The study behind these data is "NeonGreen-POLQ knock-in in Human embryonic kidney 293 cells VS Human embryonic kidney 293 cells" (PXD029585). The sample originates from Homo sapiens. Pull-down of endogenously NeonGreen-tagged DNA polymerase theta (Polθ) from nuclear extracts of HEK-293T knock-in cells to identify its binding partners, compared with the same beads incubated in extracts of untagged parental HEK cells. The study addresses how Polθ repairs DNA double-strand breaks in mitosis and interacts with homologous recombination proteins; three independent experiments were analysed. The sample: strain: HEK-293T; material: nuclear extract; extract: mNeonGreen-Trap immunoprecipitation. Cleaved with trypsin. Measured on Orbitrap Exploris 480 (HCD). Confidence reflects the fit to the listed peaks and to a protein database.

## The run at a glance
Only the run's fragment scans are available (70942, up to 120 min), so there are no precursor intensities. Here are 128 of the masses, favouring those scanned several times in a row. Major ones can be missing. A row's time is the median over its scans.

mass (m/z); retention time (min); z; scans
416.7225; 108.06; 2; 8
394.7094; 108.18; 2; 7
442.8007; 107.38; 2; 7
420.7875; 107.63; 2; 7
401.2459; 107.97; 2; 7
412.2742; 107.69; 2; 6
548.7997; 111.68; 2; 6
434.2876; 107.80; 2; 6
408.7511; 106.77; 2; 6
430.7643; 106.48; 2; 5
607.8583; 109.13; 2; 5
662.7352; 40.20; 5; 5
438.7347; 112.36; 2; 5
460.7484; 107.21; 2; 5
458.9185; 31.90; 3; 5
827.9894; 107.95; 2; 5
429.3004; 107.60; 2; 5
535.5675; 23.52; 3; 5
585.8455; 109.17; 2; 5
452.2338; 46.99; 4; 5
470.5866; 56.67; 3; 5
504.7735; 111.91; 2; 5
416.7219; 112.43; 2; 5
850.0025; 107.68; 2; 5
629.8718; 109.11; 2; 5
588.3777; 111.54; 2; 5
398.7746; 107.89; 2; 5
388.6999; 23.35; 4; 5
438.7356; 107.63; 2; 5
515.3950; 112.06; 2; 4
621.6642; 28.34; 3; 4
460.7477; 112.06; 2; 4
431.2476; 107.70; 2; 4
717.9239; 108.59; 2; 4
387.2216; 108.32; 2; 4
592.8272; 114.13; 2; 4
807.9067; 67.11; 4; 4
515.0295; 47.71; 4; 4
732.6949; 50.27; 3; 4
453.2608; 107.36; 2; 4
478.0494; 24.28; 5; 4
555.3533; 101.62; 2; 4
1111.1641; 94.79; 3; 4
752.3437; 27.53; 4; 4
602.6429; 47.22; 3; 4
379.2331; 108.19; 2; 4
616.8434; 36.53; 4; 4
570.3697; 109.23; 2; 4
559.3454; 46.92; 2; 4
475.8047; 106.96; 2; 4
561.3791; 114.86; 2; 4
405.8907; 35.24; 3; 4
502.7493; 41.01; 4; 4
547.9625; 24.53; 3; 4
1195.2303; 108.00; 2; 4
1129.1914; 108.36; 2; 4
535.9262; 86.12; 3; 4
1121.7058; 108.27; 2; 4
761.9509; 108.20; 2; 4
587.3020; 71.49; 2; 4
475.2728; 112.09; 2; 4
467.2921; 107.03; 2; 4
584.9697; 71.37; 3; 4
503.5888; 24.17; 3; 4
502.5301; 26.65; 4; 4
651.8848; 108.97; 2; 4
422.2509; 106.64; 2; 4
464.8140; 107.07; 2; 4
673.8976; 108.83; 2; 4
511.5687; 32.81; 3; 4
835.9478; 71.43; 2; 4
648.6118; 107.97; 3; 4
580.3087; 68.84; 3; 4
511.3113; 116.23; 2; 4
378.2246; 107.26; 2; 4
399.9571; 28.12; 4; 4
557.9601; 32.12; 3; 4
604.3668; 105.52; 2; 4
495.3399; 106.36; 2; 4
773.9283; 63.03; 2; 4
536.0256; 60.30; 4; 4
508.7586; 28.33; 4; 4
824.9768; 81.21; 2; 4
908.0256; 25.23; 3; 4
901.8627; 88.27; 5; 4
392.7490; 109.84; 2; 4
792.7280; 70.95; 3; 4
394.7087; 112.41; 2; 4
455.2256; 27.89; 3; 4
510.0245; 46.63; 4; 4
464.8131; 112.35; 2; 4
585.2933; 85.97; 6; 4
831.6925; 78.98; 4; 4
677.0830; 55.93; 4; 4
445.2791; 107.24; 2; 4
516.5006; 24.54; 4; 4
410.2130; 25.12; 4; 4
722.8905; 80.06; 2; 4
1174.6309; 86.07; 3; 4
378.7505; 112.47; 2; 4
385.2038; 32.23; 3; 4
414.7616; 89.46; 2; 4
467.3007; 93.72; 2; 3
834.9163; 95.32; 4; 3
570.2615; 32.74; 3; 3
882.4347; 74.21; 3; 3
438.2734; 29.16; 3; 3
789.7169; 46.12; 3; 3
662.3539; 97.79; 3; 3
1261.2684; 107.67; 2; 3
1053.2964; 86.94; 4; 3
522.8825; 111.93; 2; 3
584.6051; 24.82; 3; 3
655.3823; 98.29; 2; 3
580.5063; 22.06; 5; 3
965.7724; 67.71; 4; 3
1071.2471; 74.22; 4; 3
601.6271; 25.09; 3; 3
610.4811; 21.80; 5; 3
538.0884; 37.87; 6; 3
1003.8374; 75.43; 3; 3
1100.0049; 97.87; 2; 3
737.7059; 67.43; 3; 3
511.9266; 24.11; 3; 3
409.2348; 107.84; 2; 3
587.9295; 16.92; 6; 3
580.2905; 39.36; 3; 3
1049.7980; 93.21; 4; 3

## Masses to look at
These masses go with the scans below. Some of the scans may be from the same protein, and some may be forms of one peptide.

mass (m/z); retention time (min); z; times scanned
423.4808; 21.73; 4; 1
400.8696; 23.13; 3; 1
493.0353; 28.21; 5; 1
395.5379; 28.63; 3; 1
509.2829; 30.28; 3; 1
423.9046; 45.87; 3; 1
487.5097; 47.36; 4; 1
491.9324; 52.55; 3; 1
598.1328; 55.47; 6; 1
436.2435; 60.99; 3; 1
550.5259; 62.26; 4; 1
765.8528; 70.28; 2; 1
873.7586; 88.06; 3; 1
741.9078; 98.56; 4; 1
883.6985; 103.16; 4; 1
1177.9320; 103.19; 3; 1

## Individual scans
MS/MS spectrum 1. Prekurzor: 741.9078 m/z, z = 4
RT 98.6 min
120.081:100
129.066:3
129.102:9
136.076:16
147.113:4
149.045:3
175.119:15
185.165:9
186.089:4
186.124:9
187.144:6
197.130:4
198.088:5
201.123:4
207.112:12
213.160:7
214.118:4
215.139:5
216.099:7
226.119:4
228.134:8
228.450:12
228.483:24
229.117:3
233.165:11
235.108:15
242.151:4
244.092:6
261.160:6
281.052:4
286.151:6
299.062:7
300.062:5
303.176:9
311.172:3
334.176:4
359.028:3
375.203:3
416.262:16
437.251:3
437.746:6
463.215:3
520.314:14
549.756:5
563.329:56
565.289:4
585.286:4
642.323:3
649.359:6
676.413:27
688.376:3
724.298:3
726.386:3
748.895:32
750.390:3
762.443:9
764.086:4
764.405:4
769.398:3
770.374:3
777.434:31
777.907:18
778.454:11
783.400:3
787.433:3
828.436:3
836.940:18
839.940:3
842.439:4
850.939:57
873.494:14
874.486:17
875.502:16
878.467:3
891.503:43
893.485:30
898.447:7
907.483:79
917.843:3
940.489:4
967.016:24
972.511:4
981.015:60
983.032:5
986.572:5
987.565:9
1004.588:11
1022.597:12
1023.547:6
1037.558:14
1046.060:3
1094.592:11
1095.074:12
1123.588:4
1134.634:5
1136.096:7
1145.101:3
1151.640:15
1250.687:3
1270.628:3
Proposed peptide: NVAGGVREDRLTLDGFLFLNTLFIQR [99%]
Ions assigned: y1 at 175.119 | y2 at 303.176 | y3 at 416.262 | y4 at 563.329 | y5 at 676.413 | y7 at 891.503 | y8 at 1004.588 | y24 3+ at 917.843 | b2 at 214.118 | b14 2+ at 748.895 | b16 2+ at 850.939 | b17 2+ at 907.483 | b18 2+ at 981.015 | b19 2+ at 1037.558 | b21 2+ at 1145.101 | y2-NH3 at 286.151 | y7-H2O at 873.494 | y7-NH3 at 874.486 | y7-H2O 2+ at 437.251 | y7-NH3 2+ at 437.746 | y8-H2O at 986.572 | y8-NH3 at 987.565 | y9-NH3 at 1134.634 | b21-H2O 2+ at 1136.096 | a2 at 186.124 | internal AG at 129.066 | internal AGG at 186.089 | internal LT-CO at 187.144 | internal LT-H2O at 197.130 | internal NT-H2O at 198.088 | internal LD-CO at 201.123 | internal LT at 215.139 | internal NT at 216.099 | internal LN at 228.134 | internal LD at 229.117 | internal FL-CO at 233.165 | internal IQ at 242.151 | internal FL at 261.160 | internal FLN at 375.203 | imm(F) at 120.081

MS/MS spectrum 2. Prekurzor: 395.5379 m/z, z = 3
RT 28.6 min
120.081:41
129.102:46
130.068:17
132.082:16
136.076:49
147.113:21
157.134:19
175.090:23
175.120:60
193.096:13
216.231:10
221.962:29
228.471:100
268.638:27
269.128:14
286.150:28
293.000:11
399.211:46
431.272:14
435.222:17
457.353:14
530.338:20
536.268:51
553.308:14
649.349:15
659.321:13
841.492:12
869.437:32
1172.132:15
Proposed peptide: MAIGYLHSHR [90%]
Ions assigned: y1 at 175.120 | y3 at 399.211 | y4 at 536.268 | y4 2+ at 268.638 | y7 at 869.437 | y7 2+ at 435.222 | a2 at 175.090 | imm(Y) at 136.076

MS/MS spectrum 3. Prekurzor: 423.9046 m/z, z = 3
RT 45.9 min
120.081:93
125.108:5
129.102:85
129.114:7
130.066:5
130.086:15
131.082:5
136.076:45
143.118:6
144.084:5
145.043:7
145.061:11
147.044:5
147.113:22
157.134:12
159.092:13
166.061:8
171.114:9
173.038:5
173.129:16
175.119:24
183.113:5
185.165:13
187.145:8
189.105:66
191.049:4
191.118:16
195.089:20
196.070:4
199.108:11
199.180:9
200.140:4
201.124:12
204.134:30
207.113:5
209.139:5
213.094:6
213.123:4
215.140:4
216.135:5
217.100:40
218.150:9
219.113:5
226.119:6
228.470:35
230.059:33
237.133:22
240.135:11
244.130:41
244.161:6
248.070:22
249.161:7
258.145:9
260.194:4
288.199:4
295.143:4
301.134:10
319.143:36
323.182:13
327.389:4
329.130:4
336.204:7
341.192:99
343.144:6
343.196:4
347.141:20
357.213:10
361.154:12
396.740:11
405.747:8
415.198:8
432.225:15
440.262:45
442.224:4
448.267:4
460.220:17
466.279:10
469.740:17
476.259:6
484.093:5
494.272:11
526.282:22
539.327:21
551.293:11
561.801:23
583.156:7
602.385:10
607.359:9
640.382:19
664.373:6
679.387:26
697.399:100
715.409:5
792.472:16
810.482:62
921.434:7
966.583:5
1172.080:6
Proposed peptide: LCSGVLGTVVHGK [99%]
Ions assigned: y1 at 147.113 | y2 at 204.134 | y3 at 341.192 | y4 at 440.262 | y5 at 539.327 | y6 at 640.382 | y7 at 697.399 | y8 at 810.482 | y8 2+ at 405.747 | y10 at 966.583 | b2 at 217.100 | b4 at 361.154 | b5 at 460.220 | y1-H2O at 129.102 | y1-NH3 at 130.086 | y3-H2O at 323.182 | y7-H2O at 679.387 | y8-H2O at 792.472 | y8-H2O 2+ at 396.740 | b4-H2O at 343.144 | a2 at 189.105 | a5 at 432.225 | internal SGV-H2O at 226.119 | internal CSG-H2O at 230.059 | internal GTV-H2O at 240.135 | internal SGV at 244.130 | internal CSG at 248.070 | internal GTV at 258.145 | internal VVH at 336.204 | internal CSGV at 347.141 | internal SGVL at 357.213

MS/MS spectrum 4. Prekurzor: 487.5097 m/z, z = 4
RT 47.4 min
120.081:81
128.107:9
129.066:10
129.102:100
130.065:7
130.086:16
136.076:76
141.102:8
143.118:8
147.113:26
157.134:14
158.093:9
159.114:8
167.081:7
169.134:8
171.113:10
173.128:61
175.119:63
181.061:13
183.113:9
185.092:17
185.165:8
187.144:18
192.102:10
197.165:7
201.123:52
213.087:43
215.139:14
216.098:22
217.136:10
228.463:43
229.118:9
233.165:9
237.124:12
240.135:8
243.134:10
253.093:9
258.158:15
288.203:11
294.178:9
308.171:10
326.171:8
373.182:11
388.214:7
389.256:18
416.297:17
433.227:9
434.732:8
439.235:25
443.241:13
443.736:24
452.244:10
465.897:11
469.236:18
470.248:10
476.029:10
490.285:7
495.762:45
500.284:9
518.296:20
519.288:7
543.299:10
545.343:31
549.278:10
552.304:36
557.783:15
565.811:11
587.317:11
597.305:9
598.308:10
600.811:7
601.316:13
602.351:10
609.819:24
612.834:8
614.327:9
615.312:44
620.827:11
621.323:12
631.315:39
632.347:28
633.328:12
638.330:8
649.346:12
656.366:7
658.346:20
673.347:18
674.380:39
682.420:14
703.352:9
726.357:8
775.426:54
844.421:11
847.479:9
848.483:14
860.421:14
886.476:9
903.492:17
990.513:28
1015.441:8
Proposed peptide: KFLENPDLSQTEEKLR [99%]
Ions assigned: y1 at 175.119 | y2 at 288.203 | y3 at 416.297 | y4 at 545.343 | y5 at 674.380 | y6 at 775.426 | y6 2+ at 388.214 | y7 at 903.492 | y7 2+ at 452.244 | y8 at 990.513 | y8 2+ at 495.762 | y9 2+ at 552.304 | y10 2+ at 609.819 | y11 2+ at 658.346 | y11 3+ at 439.235 | b3 at 389.256 | b4 at 518.296 | b5 at 632.347 | b7 at 844.421 | y1-NH3 at 158.093 | y5-H2O at 656.366 | y7-NH3 at 886.476 | y7-H2O 2+ at 443.241 | y7-NH3 2+ at 443.736 | y9-H2O 2+ at 543.299 | y10-H2O 2+ at 600.811 | y10-NH3 2+ at 601.316 | y11-H2O 2+ at 649.346 | b2-H2O at 258.158 | b4-H2O at 500.284 | b5-H2O at 614.327 | b5-NH3 at 615.312 | b8-H2O 2+ at 470.248 | internal LS-CO at 173.128 | internal LS-H2O at 183.113 | internal PD-CO at 185.092 | internal LS at 201.123 | internal PD at 213.087 | internal LE-CO at 215.139 | internal SQ at 216.098 | internal DL at 229.118 | internal LE at 243.134 | internal PDL at 326.171 | imm(F) at 120.081

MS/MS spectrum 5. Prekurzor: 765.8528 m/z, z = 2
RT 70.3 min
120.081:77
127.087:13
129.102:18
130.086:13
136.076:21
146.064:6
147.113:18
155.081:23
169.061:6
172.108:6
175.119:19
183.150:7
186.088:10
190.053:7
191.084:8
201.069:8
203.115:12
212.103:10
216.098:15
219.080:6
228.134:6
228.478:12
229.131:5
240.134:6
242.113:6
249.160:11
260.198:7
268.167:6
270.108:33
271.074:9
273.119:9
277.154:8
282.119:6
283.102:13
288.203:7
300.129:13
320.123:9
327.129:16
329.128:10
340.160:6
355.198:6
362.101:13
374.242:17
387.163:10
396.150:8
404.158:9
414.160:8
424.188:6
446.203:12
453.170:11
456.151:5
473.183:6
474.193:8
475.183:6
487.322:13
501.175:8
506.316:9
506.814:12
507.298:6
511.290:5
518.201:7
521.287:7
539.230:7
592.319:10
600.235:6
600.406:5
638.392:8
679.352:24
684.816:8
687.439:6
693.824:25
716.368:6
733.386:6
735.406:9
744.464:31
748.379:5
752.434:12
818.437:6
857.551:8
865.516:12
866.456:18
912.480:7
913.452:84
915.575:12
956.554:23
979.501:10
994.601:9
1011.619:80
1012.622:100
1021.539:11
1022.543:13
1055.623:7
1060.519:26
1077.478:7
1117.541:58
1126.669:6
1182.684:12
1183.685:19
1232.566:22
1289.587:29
Proposed peptide: SGPGDGFFSSAFQAR [99%]
Ions assigned: y1 at 175.119 | y4 at 521.287 | y5 at 592.319 | y6 at 679.352 | y8 at 913.452 | y9 at 1060.519 | y10 at 1117.541 | y11 at 1232.566 | y12 at 1289.587 | y13 2+ at 693.824 | b3 at 242.113 | b5 at 414.160 | y2-NH3 at 229.131 | y7-H2O at 748.379 | y13-H2O 2+ at 684.816 | b5-H2O at 396.150 | b6-H2O at 453.170 | b7-H2O at 600.235 | internal GPG at 212.103 | internal PGD at 270.108 | internal DGF at 320.123 | internal GPGD at 327.129 | imm(F) at 120.081
Likely interfering peptide: MSQGNPGLGSLLNIK [z=2] - y1 at 147.113 | b2 at 219.080 | y2 at 260.198 | y3 at 374.242 | b4 at 404.158 | y4 at 487.322 | b5 at 518.201 | y5 at 600.406 | y6 at 687.439 | y7 at 744.464 | y10 at 1011.619 | y12 at 1182.684

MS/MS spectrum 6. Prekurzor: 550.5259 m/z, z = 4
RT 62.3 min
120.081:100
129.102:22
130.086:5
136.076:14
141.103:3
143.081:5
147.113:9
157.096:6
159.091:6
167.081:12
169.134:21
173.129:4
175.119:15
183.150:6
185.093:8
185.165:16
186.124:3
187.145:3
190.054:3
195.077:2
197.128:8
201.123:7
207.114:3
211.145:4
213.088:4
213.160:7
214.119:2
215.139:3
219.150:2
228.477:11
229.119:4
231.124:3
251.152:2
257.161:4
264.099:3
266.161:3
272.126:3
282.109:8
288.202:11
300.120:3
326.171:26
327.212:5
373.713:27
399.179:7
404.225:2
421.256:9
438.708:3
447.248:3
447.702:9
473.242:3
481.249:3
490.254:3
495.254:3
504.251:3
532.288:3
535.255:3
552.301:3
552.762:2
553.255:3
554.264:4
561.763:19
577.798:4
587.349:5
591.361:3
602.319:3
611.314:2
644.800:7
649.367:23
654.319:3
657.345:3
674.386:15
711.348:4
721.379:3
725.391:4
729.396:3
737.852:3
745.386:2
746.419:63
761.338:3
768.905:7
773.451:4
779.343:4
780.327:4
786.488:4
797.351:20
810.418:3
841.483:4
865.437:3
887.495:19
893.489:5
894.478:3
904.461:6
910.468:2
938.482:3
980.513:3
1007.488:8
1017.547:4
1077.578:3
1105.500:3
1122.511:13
Proposed peptide: KHNTNSDPLDPSFPVEFVR [99%]
Ions assigned: y1 at 175.119 | y3 at 421.256 | y5 at 649.367 | y6 at 746.419 | y6 2+ at 373.713 | y7 at 893.489 | y7 2+ at 447.248 | y8 at 980.513 | y9 at 1077.578 | b2 at 266.161 | b4 at 481.249 | b7 at 797.351 | b7 2+ at 399.179 | b8 2+ at 447.702 | b9 at 1007.488 | b9 2+ at 504.251 | b10 at 1122.511 | b10 2+ at 561.763 | y2-NH3 at 257.161 | y3-NH3 at 404.225 | y4-H2O at 532.288 | y6-NH3 at 729.396 | b7-H2O at 779.343 | b7-NH3 at 780.327 | b10-NH3 at 1105.500 | b10-H2O 2+ at 552.762 | b10-NH3 2+ at 553.255 | b12-H2O 2+ at 644.800 | internal PS-CO at 157.096 | internal PS-H2O at 167.081 | internal PV-CO at 169.134 | internal PL-CO at 183.150 | internal PS at 185.093 | internal PV at 197.128 | internal LD-CO at 201.123 | internal PL at 211.145 | internal DP at 213.088 | internal LD at 229.119 | internal SDP-H2O at 282.109 | internal SDP at 300.120 | internal DPL at 326.171 | internal FPVE at 473.242 | imm(F) at 120.081
Likely interfering peptide: IVNVSLADLR [z=2] - b2 at 213.160 | y2 at 288.202 | y5 at 587.349 | y6 at 674.386 | y7 at 773.451 | y8 at 887.495

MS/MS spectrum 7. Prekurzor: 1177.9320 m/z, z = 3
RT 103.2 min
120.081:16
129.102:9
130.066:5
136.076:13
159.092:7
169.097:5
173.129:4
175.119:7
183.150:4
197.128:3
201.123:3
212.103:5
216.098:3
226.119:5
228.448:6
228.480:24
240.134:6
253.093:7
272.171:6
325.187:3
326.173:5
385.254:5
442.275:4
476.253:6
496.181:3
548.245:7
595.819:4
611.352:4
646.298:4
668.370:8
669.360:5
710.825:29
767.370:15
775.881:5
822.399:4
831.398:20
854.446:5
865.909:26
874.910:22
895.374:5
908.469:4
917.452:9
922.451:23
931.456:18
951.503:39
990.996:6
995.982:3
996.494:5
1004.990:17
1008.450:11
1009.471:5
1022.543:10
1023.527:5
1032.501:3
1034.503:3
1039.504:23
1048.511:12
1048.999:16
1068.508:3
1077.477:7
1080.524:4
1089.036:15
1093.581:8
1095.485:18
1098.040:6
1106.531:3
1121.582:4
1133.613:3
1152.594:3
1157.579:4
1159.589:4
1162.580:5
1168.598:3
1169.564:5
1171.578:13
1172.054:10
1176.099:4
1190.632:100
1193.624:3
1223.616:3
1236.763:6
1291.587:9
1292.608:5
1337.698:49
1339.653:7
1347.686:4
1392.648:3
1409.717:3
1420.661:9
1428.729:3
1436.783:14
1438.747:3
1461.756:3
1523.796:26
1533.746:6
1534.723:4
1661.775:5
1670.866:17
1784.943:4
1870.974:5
Proposed peptide: HDQDRDGALSPVELQSLFSVFPAAPWGPELPR [99%]
Ions assigned: y1 at 175.119 | y2 at 272.171 | y3 at 385.254 | y5 at 611.352 | y6 at 668.370 | y7 at 854.446 | y8 at 951.503 | y8 2+ at 476.253 | y9 at 1022.543 | y10 at 1093.581 | y11 at 1190.632 | y11 2+ at 595.819 | y12 at 1337.698 | y12 2+ at 669.360 | y13 at 1436.783 | y14 at 1523.796 | y15 at 1670.866 | y17 at 1870.974 | b2 at 253.093 | b4 at 496.181 | b8 at 895.374 | b9 at 1008.450 | b10 at 1095.485 | b10 2+ at 548.245 | b12 at 1291.587 | b12 2+ at 646.298 | b13 at 1420.661 | b13 2+ at 710.825 | b14 at 1533.746 | b14 2+ at 767.370 | b15 at 1661.775 | b15 2+ at 831.398 | b16 2+ at 874.910 | b17 2+ at 931.456 | b18 2+ at 1004.990 | b19 2+ at 1048.511 | b20 2+ at 1098.040 | b21 2+ at 1171.578 | b25 2+ at 1339.653 | y6-NH3 2+ at 326.173 | b10-H2O at 1077.477 | b15-H2O 2+ at 822.399 | b16-H2O 2+ at 865.909 | b17-H2O 2+ at 922.451 | b18-H2O 2+ at 995.982 | b19-H2O 2+ at 1039.504 | b20-H2O 2+ at 1089.036 | b21-H2O 2+ at 1162.580 | a13 at 1392.648 | internal PA at 169.097 | internal LS-CO at 173.129 | internal PV at 197.128 | internal LS at 201.123 | internal QS at 216.098 | internal PAA at 240.134 | imm(F) at 120.081 | imm(W) at 159.092

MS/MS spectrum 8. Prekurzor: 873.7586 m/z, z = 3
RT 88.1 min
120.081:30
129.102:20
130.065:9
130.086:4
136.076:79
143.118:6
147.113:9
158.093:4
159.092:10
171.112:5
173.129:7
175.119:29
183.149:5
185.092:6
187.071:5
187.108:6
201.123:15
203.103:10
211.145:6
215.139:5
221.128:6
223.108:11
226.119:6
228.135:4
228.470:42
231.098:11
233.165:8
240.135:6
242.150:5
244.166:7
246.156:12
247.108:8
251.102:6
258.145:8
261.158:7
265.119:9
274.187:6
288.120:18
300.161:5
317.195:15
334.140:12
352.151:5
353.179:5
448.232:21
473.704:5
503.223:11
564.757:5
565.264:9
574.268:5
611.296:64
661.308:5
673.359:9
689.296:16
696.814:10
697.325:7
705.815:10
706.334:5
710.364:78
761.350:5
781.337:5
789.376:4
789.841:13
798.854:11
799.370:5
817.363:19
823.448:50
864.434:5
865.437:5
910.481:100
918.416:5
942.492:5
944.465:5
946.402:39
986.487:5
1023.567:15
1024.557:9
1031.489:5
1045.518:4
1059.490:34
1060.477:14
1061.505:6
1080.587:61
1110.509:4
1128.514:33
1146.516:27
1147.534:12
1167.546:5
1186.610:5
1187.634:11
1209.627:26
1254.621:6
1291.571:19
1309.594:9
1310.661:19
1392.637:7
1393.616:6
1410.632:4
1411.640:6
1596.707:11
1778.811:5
Proposed peptide: TTYHWQELSYTEGLSLVYMAAR [99%]
Ions assigned: y1 at 175.119 | y2 at 246.156 | y3 at 317.195 | y4 at 448.232 | y5 at 611.296 | y6 at 710.364 | y7 at 823.448 | y8 at 910.481 | y9 at 1023.567 | y10 at 1080.587 | y11 at 1209.627 | y12 at 1310.661 | b2 at 203.103 | b4 at 503.223 | b5 at 689.296 | b6 at 817.363 | b7 at 946.402 | b7 2+ at 473.704 | b8 at 1059.490 | b9 at 1146.516 | b10 at 1309.594 | b11 at 1410.632 | b11 2+ at 705.815 | b13 at 1596.707 | b13 2+ at 798.854 | y1-NH3 at 158.093 | b2-H2O at 185.092 | b9-H2O at 1128.514 | b9-H2O 2+ at 564.757 | b10-H2O at 1291.571 | b11-H2O at 1392.637 | b11-NH3 at 1393.616 | b11-H2O 2+ at 696.814 | b13-H2O 2+ at 789.841 | b15-H2O at 1778.811 | a5 at 661.308 | a7 at 918.416 | a8 at 1031.489 | internal GL-CO at 143.118 | internal GL at 171.112 | internal LS-CO at 173.129 | internal EG at 187.071 | internal LS at 201.123 | internal SY-CO at 223.108 | internal TE at 231.098 | internal GLS-H2O at 240.135 | internal TY-H2O at 247.108 | internal SY at 251.102 | internal GLS at 258.145 | internal TY at 265.119 | internal TEG at 288.120 | internal SYT-H2O at 334.140 | internal SYT at 352.151 | imm(Y) at 136.076 | imm(W) at 159.092 | b11 isotope at 1411.640

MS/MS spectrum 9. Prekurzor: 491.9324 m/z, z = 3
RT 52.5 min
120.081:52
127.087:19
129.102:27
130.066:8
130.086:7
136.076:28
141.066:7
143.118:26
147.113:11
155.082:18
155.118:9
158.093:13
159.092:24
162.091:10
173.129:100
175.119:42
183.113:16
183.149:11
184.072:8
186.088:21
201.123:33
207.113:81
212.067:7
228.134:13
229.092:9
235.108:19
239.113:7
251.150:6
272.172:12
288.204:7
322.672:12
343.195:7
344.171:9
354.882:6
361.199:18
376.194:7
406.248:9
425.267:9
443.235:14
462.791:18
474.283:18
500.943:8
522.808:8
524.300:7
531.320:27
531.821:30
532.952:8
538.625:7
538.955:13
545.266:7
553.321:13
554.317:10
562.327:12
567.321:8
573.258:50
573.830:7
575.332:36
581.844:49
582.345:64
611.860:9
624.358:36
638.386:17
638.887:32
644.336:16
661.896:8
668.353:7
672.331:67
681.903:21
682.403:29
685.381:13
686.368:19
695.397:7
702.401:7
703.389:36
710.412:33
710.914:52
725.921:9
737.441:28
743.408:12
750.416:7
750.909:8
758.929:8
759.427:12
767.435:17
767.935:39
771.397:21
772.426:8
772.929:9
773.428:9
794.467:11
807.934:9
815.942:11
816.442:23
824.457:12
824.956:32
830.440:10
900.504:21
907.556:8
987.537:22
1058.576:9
Proposed peptide: ADRTEVVQTLWR [99%]
Ions assigned: y1 at 175.119 | y2 at 361.199 | y3 at 474.283 | y4 at 575.332 | y5 at 703.389 | b5 at 573.258 | b6 at 672.331 | b7 at 771.397 | y1-NH3 at 158.093 | y2-NH3 at 344.171 | y5-H2O at 685.381 | y5-NH3 at 686.368 | y5-H2O 2+ at 343.195 | a5 at 545.266 | a6 at 644.336 | a7 at 743.408 | imm(W) at 159.092

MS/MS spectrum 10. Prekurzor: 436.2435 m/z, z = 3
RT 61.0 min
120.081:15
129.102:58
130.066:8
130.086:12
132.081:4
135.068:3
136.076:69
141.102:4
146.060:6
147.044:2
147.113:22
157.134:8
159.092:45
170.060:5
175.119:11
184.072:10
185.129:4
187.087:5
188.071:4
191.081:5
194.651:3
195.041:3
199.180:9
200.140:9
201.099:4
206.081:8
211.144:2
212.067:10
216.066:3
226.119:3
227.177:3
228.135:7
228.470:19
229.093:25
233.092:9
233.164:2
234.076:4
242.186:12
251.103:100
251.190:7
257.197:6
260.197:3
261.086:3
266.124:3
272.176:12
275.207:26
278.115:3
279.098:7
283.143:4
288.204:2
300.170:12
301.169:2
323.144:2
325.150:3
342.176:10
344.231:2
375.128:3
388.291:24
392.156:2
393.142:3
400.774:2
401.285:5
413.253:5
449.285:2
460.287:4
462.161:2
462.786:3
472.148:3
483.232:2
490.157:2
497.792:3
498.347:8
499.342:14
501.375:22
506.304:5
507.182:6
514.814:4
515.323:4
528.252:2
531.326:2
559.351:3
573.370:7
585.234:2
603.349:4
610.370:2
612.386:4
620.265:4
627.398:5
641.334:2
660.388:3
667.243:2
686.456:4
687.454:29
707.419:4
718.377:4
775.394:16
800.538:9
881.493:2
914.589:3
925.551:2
Proposed peptide: DYNNLWIIKK [99%]
Ions assigned: y1 at 147.113 | y2 at 275.207 | y3 at 388.291 | y3 2+ at 194.651 | y4 at 501.375 | y4 2+ at 251.190 | y5 at 687.454 | y5 2+ at 344.231 | y6 at 800.538 | y6 2+ at 400.774 | y7 at 914.589 | y8 2+ at 514.814 | b2 at 279.098 | b3 at 393.142 | b4 at 507.182 | b5 at 620.265 | y1-H2O at 129.102 | y1-NH3 at 130.086 | y2-H2O at 257.197 | y7-NH3 2+ at 449.285 | y8-NH3 2+ at 506.304 | b2-H2O at 261.086 | b3-H2O at 375.128 | b4-NH3 at 490.157 | a2 at 251.103 | internal II-CO at 199.180 | internal NL-CO at 200.140 | internal NN-CO at 201.099 | internal II at 227.177 | internal NL at 228.135 | internal NN at 229.093 | internal IK at 242.186 | internal LW-CO at 272.176 | internal YN at 278.115 | internal LW at 300.170 | internal NNL at 342.176 | internal YNN at 392.156 | internal LWI at 413.253 | internal NNLW at 528.252 | imm(Y) at 136.076 | imm(W) at 159.092

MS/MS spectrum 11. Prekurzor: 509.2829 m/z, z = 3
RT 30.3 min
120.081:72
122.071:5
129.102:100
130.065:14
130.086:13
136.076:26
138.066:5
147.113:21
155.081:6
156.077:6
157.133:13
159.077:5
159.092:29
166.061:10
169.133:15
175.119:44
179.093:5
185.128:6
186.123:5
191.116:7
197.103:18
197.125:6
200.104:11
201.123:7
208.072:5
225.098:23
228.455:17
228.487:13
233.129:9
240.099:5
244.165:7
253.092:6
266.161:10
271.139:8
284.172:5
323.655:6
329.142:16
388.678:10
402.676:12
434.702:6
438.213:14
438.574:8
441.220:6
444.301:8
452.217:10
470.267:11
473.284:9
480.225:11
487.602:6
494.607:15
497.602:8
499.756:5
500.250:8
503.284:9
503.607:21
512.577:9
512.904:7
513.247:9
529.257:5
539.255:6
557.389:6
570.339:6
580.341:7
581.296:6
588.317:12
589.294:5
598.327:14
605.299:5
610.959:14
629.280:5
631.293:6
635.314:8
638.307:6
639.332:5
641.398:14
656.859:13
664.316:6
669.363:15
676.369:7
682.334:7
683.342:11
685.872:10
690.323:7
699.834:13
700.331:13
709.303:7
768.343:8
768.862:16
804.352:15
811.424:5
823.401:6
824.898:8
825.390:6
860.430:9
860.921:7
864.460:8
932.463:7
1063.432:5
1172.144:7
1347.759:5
Proposed peptide: GRHETTWTILRR [99%]
Ions assigned: y1 at 175.119 | y3 at 444.301 | y4 at 557.389 | y7 2+ at 473.284 | y10 2+ at 656.859 | b4 at 480.225 | b6 at 682.334 | b7 2+ at 434.702 | b11 2+ at 676.369 | y5-NH3 at 641.398 | b2-NH3 at 197.103 | b6-H2O at 664.316 | parent-H2O 3+ at 503.284 | parent-NH3 3+ at 503.607 | imm(W) at 159.092

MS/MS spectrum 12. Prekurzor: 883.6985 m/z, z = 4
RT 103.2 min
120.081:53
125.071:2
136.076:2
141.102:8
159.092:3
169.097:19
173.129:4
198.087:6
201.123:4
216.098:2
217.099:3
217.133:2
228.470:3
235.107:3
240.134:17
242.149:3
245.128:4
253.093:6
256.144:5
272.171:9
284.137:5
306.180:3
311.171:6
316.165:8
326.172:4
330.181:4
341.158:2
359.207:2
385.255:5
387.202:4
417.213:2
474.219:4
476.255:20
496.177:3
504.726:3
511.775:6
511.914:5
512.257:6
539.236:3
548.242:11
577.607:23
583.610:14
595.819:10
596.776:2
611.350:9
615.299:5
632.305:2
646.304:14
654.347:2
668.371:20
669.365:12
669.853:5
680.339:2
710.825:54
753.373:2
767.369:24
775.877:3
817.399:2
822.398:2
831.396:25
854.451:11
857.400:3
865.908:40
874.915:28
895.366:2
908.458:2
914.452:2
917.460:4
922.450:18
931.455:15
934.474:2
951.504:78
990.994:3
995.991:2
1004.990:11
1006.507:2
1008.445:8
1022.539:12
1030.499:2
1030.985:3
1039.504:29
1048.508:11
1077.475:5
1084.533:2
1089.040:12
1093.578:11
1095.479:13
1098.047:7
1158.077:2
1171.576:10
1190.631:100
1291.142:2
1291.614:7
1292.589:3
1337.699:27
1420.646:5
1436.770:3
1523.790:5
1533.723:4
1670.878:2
The same neutral mass as scan 7, at another charge and at about the same time. Recurring here: scan 7's y9, y10, y11, y11 2+, y12, y13, y14 and y15.
Proposed peptide: HDQDRDGALSPVELQSLFSVFPAAPWGPELPR [99%]
Ions assigned: y2 at 272.171 | y3 at 385.255 | y5 at 611.350 | y5 2+ at 306.180 | y6 at 668.371 | y7 at 854.451 | y8 at 951.504 | y8 2+ at 476.255 | y9 at 1022.539 | y9 2+ at 511.775 | y10 at 1093.578 | y11 at 1190.631 | y11 2+ at 595.819 | y12 at 1337.699 | y13 at 1436.770 | y14 at 1523.790 | y15 at 1670.878 | b2 at 253.093 | b4 at 496.177 | b8 at 895.366 | b9 at 1008.445 | b9 2+ at 504.726 | b10 at 1095.479 | b10 2+ at 548.242 | b11 2+ at 596.776 | b12 2+ at 646.304 | b13 at 1420.646 | b13 2+ at 710.825 | b13 3+ at 474.219 | b14 at 1533.723 | b14 2+ at 767.369 | b14 3+ at 511.914 | b15 2+ at 831.396 | b16 2+ at 874.915 | b16 3+ at 583.610 | b17 2+ at 931.455 | b18 2+ at 1004.990 | b19 2+ at 1048.508 | b20 2+ at 1098.047 | b21 2+ at 1171.576 | b24 2+ at 1291.142 | y8-NH3 at 934.474 | b10-H2O at 1077.475 | b10-H2O 2+ at 539.236 | b15-H2O 2+ at 822.398 | b16-H2O 2+ at 865.908 | b17-H2O 2+ at 922.450 | b18-H2O 2+ at 995.991 | b19-H2O 2+ at 1039.504 | b20-H2O 2+ at 1089.040 | internal PA-CO at 141.102 | internal PA at 169.097 | internal LS-CO at 173.129 | internal QS-H2O at 198.087 | internal LS at 201.123 | internal QS at 216.098 | internal FS-H2O at 217.099 | internal FP-CO at 217.133 | internal FS at 235.107 | internal PAA at 240.134 | internal LQ at 242.149 | internal FP at 245.128 | internal PW-CO at 256.144 | internal PW at 284.137 | internal FPA at 316.165 | internal PVE at 326.172 | internal PWG at 341.158 | internal FPAA at 387.202 | internal PVELQS at 654.347 | internal PWGPEL at 680.339 | imm(F) at 120.081 | imm(W) at 159.092

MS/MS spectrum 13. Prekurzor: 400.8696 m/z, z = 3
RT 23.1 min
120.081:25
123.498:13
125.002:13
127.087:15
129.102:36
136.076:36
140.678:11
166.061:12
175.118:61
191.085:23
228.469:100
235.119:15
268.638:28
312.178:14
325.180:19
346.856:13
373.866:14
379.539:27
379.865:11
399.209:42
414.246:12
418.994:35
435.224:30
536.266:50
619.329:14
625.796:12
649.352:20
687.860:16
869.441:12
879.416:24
Relative to scan 2, the neutral mass is about 16.00 Da heavier. Recurring here: that scan's y1, y3, y4, y4 2+, y7 and y7 2+.
Proposed peptide: M(ox)AIGYLHSHR [99%]
Ions assigned: y1 at 175.118 | y2 at 312.178 | y3 at 399.209 | y4 at 536.266 | y4 2+ at 268.638 | y5 at 649.352 | y5 2+ at 325.180 | y7 at 869.441 | y7 2+ at 435.224 | a2 at 191.085 | parent-CH4SO 3+ at 379.539 | imm(Y) at 136.076

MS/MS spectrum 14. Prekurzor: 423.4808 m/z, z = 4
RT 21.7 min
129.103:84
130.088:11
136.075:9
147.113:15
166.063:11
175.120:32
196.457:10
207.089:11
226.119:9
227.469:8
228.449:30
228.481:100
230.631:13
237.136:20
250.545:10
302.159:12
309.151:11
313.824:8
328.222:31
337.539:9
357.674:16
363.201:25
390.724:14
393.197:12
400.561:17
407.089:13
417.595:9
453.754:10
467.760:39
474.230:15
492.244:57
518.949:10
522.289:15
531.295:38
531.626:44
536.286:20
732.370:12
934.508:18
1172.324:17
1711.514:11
Proposed peptide: HGDIIRLEHKETSR [90%]
Ions assigned: y1 at 175.120 | y3 at 363.201 | y4 at 492.244 | b5 at 536.286 | b8 at 934.508 | b8 2+ at 467.760 | b10 3+ at 400.561 | y4-H2O at 474.230 | y5-NH3 2+ at 302.159

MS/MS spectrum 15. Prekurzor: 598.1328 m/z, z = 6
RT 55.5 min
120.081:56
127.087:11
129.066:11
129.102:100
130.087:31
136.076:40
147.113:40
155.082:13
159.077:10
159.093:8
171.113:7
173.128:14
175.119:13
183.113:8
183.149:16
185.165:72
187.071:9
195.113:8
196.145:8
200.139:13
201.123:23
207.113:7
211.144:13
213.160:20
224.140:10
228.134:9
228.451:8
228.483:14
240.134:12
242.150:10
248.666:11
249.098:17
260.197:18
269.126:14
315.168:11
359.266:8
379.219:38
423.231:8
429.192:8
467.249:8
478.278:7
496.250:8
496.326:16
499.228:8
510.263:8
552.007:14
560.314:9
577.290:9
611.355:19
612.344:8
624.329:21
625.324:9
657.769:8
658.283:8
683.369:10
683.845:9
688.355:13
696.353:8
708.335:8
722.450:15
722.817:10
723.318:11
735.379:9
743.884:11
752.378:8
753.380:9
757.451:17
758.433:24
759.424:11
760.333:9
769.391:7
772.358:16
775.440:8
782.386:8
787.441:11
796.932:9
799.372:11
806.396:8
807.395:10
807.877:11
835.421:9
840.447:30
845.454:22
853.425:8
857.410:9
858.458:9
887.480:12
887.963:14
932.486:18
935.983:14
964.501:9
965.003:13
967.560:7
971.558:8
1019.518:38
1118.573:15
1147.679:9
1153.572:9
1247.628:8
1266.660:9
Proposed peptide: VLQHYQESDKGEELGPGNVQKEVSSSFDHVIK [99%]
Ions assigned: y1 at 147.113 | y2 at 260.197 | y3 at 359.266 | y4 at 496.326 | y4 2+ at 248.666 | y5 at 611.355 | y7 at 845.454 | y7 2+ at 423.231 | y8 at 932.486 | y9 at 1019.518 | y9 2+ at 510.263 | y11 at 1247.628 | y17 2+ at 935.983 | y18 2+ at 964.501 | b2 at 213.160 | b4 at 478.278 | b13 2+ at 772.358 | b15 2+ at 857.410 | y1-H2O at 129.102 | y1-NH3 at 130.087 | y13-NH3 2+ at 743.884 | b6-NH3 at 752.378 | a2 at 185.165 | internal GP-CO at 127.087 | internal GP at 155.082 | internal GE-CO at 159.077 | internal LG at 171.113 | internal GE at 187.071 | internal VQ-CO at 200.139 | internal VQ at 228.134 | internal LQ at 242.150 | internal PGN at 269.126 | internal KGE at 315.168 | internal QHY at 429.192 | internal PGNVQ at 496.250 | internal FDHV at 499.228 | imm(F) at 120.081 | imm(Y) at 136.076 | y18 2+ isotope at 965.003

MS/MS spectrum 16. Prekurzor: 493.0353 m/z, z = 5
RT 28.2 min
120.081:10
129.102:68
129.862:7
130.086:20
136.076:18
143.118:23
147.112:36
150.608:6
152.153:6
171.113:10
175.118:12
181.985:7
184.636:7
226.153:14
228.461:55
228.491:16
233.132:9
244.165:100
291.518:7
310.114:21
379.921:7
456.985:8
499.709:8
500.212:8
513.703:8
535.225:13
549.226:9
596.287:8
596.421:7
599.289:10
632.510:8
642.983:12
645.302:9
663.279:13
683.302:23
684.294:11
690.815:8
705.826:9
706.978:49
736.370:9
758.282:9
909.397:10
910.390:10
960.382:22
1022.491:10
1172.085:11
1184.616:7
Proposed peptide: no reliable match

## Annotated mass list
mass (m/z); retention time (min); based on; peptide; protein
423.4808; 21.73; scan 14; HGDIIRLEHKETSR; POMT2
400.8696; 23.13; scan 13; M(ox)AIGYLHSHR; POMT2
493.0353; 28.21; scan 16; not assigned; -
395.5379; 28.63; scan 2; MAIGYLHSHR; POMT2
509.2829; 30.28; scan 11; GRHETTWTILRR; RHOT2
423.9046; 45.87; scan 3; LCSGVLGTVVHGK; MTCH2
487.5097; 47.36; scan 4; KFLENPDLSQTEEKLR; METTL17
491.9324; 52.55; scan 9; ADRTEVVQTLWR; METTL17
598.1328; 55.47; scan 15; VLQHYQESDKGEELGPGNVQKEVSSSFDHVIK; MTCH2
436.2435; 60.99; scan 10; DYNNLWIIKK; POMT2
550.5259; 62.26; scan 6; KHNTNSDPLDPSFPVEFVR; POMT2
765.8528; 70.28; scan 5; SGPGDGFFSSAFQAR; POMT2
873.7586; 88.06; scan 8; TTYHWQELSYTEGLSLVYMAAR; METTL17
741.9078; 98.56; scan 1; NVAGGVREDRLTLDGFLFLNTLFIQR; RHOT2
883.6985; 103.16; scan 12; HDQDRDGALSPVELQSLFSVFPAAPWGPELPR; RHOT2
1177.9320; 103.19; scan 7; HDQDRDGALSPVELQSLFSVFPAAPWGPELPR; RHOT2

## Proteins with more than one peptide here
- Scans 1, 7, 11 and 12: 3 peptides of Mitochondrial Rho GTPase 2 (RHOT2, Q8IXI1). These scans cover residues 236-273 and 316-347 of its 618 residues.
- Scans 2, 5, 6, 10, 13 and 14: 5 peptides of Protein O-mannosyl-transferase 2 (POMT2, Q9UKY4). These scans cover residues 308-322, 350-359 and 380-421 of its 750 residues.
- Scans 3 and 15: 2 peptides of Mitochondrial carrier homolog 2 (MTCH2, Q9Y6C9). These scans cover residues 78-122 of its 303 residues.
- Scans 4, 8 and 9: 3 peptides of Ribosome assembly protein METTL17, mitochondrial (METTL17, Q9H7H0). These scans cover residues 116-131, 141-162 and 275-286 of its 456 residues.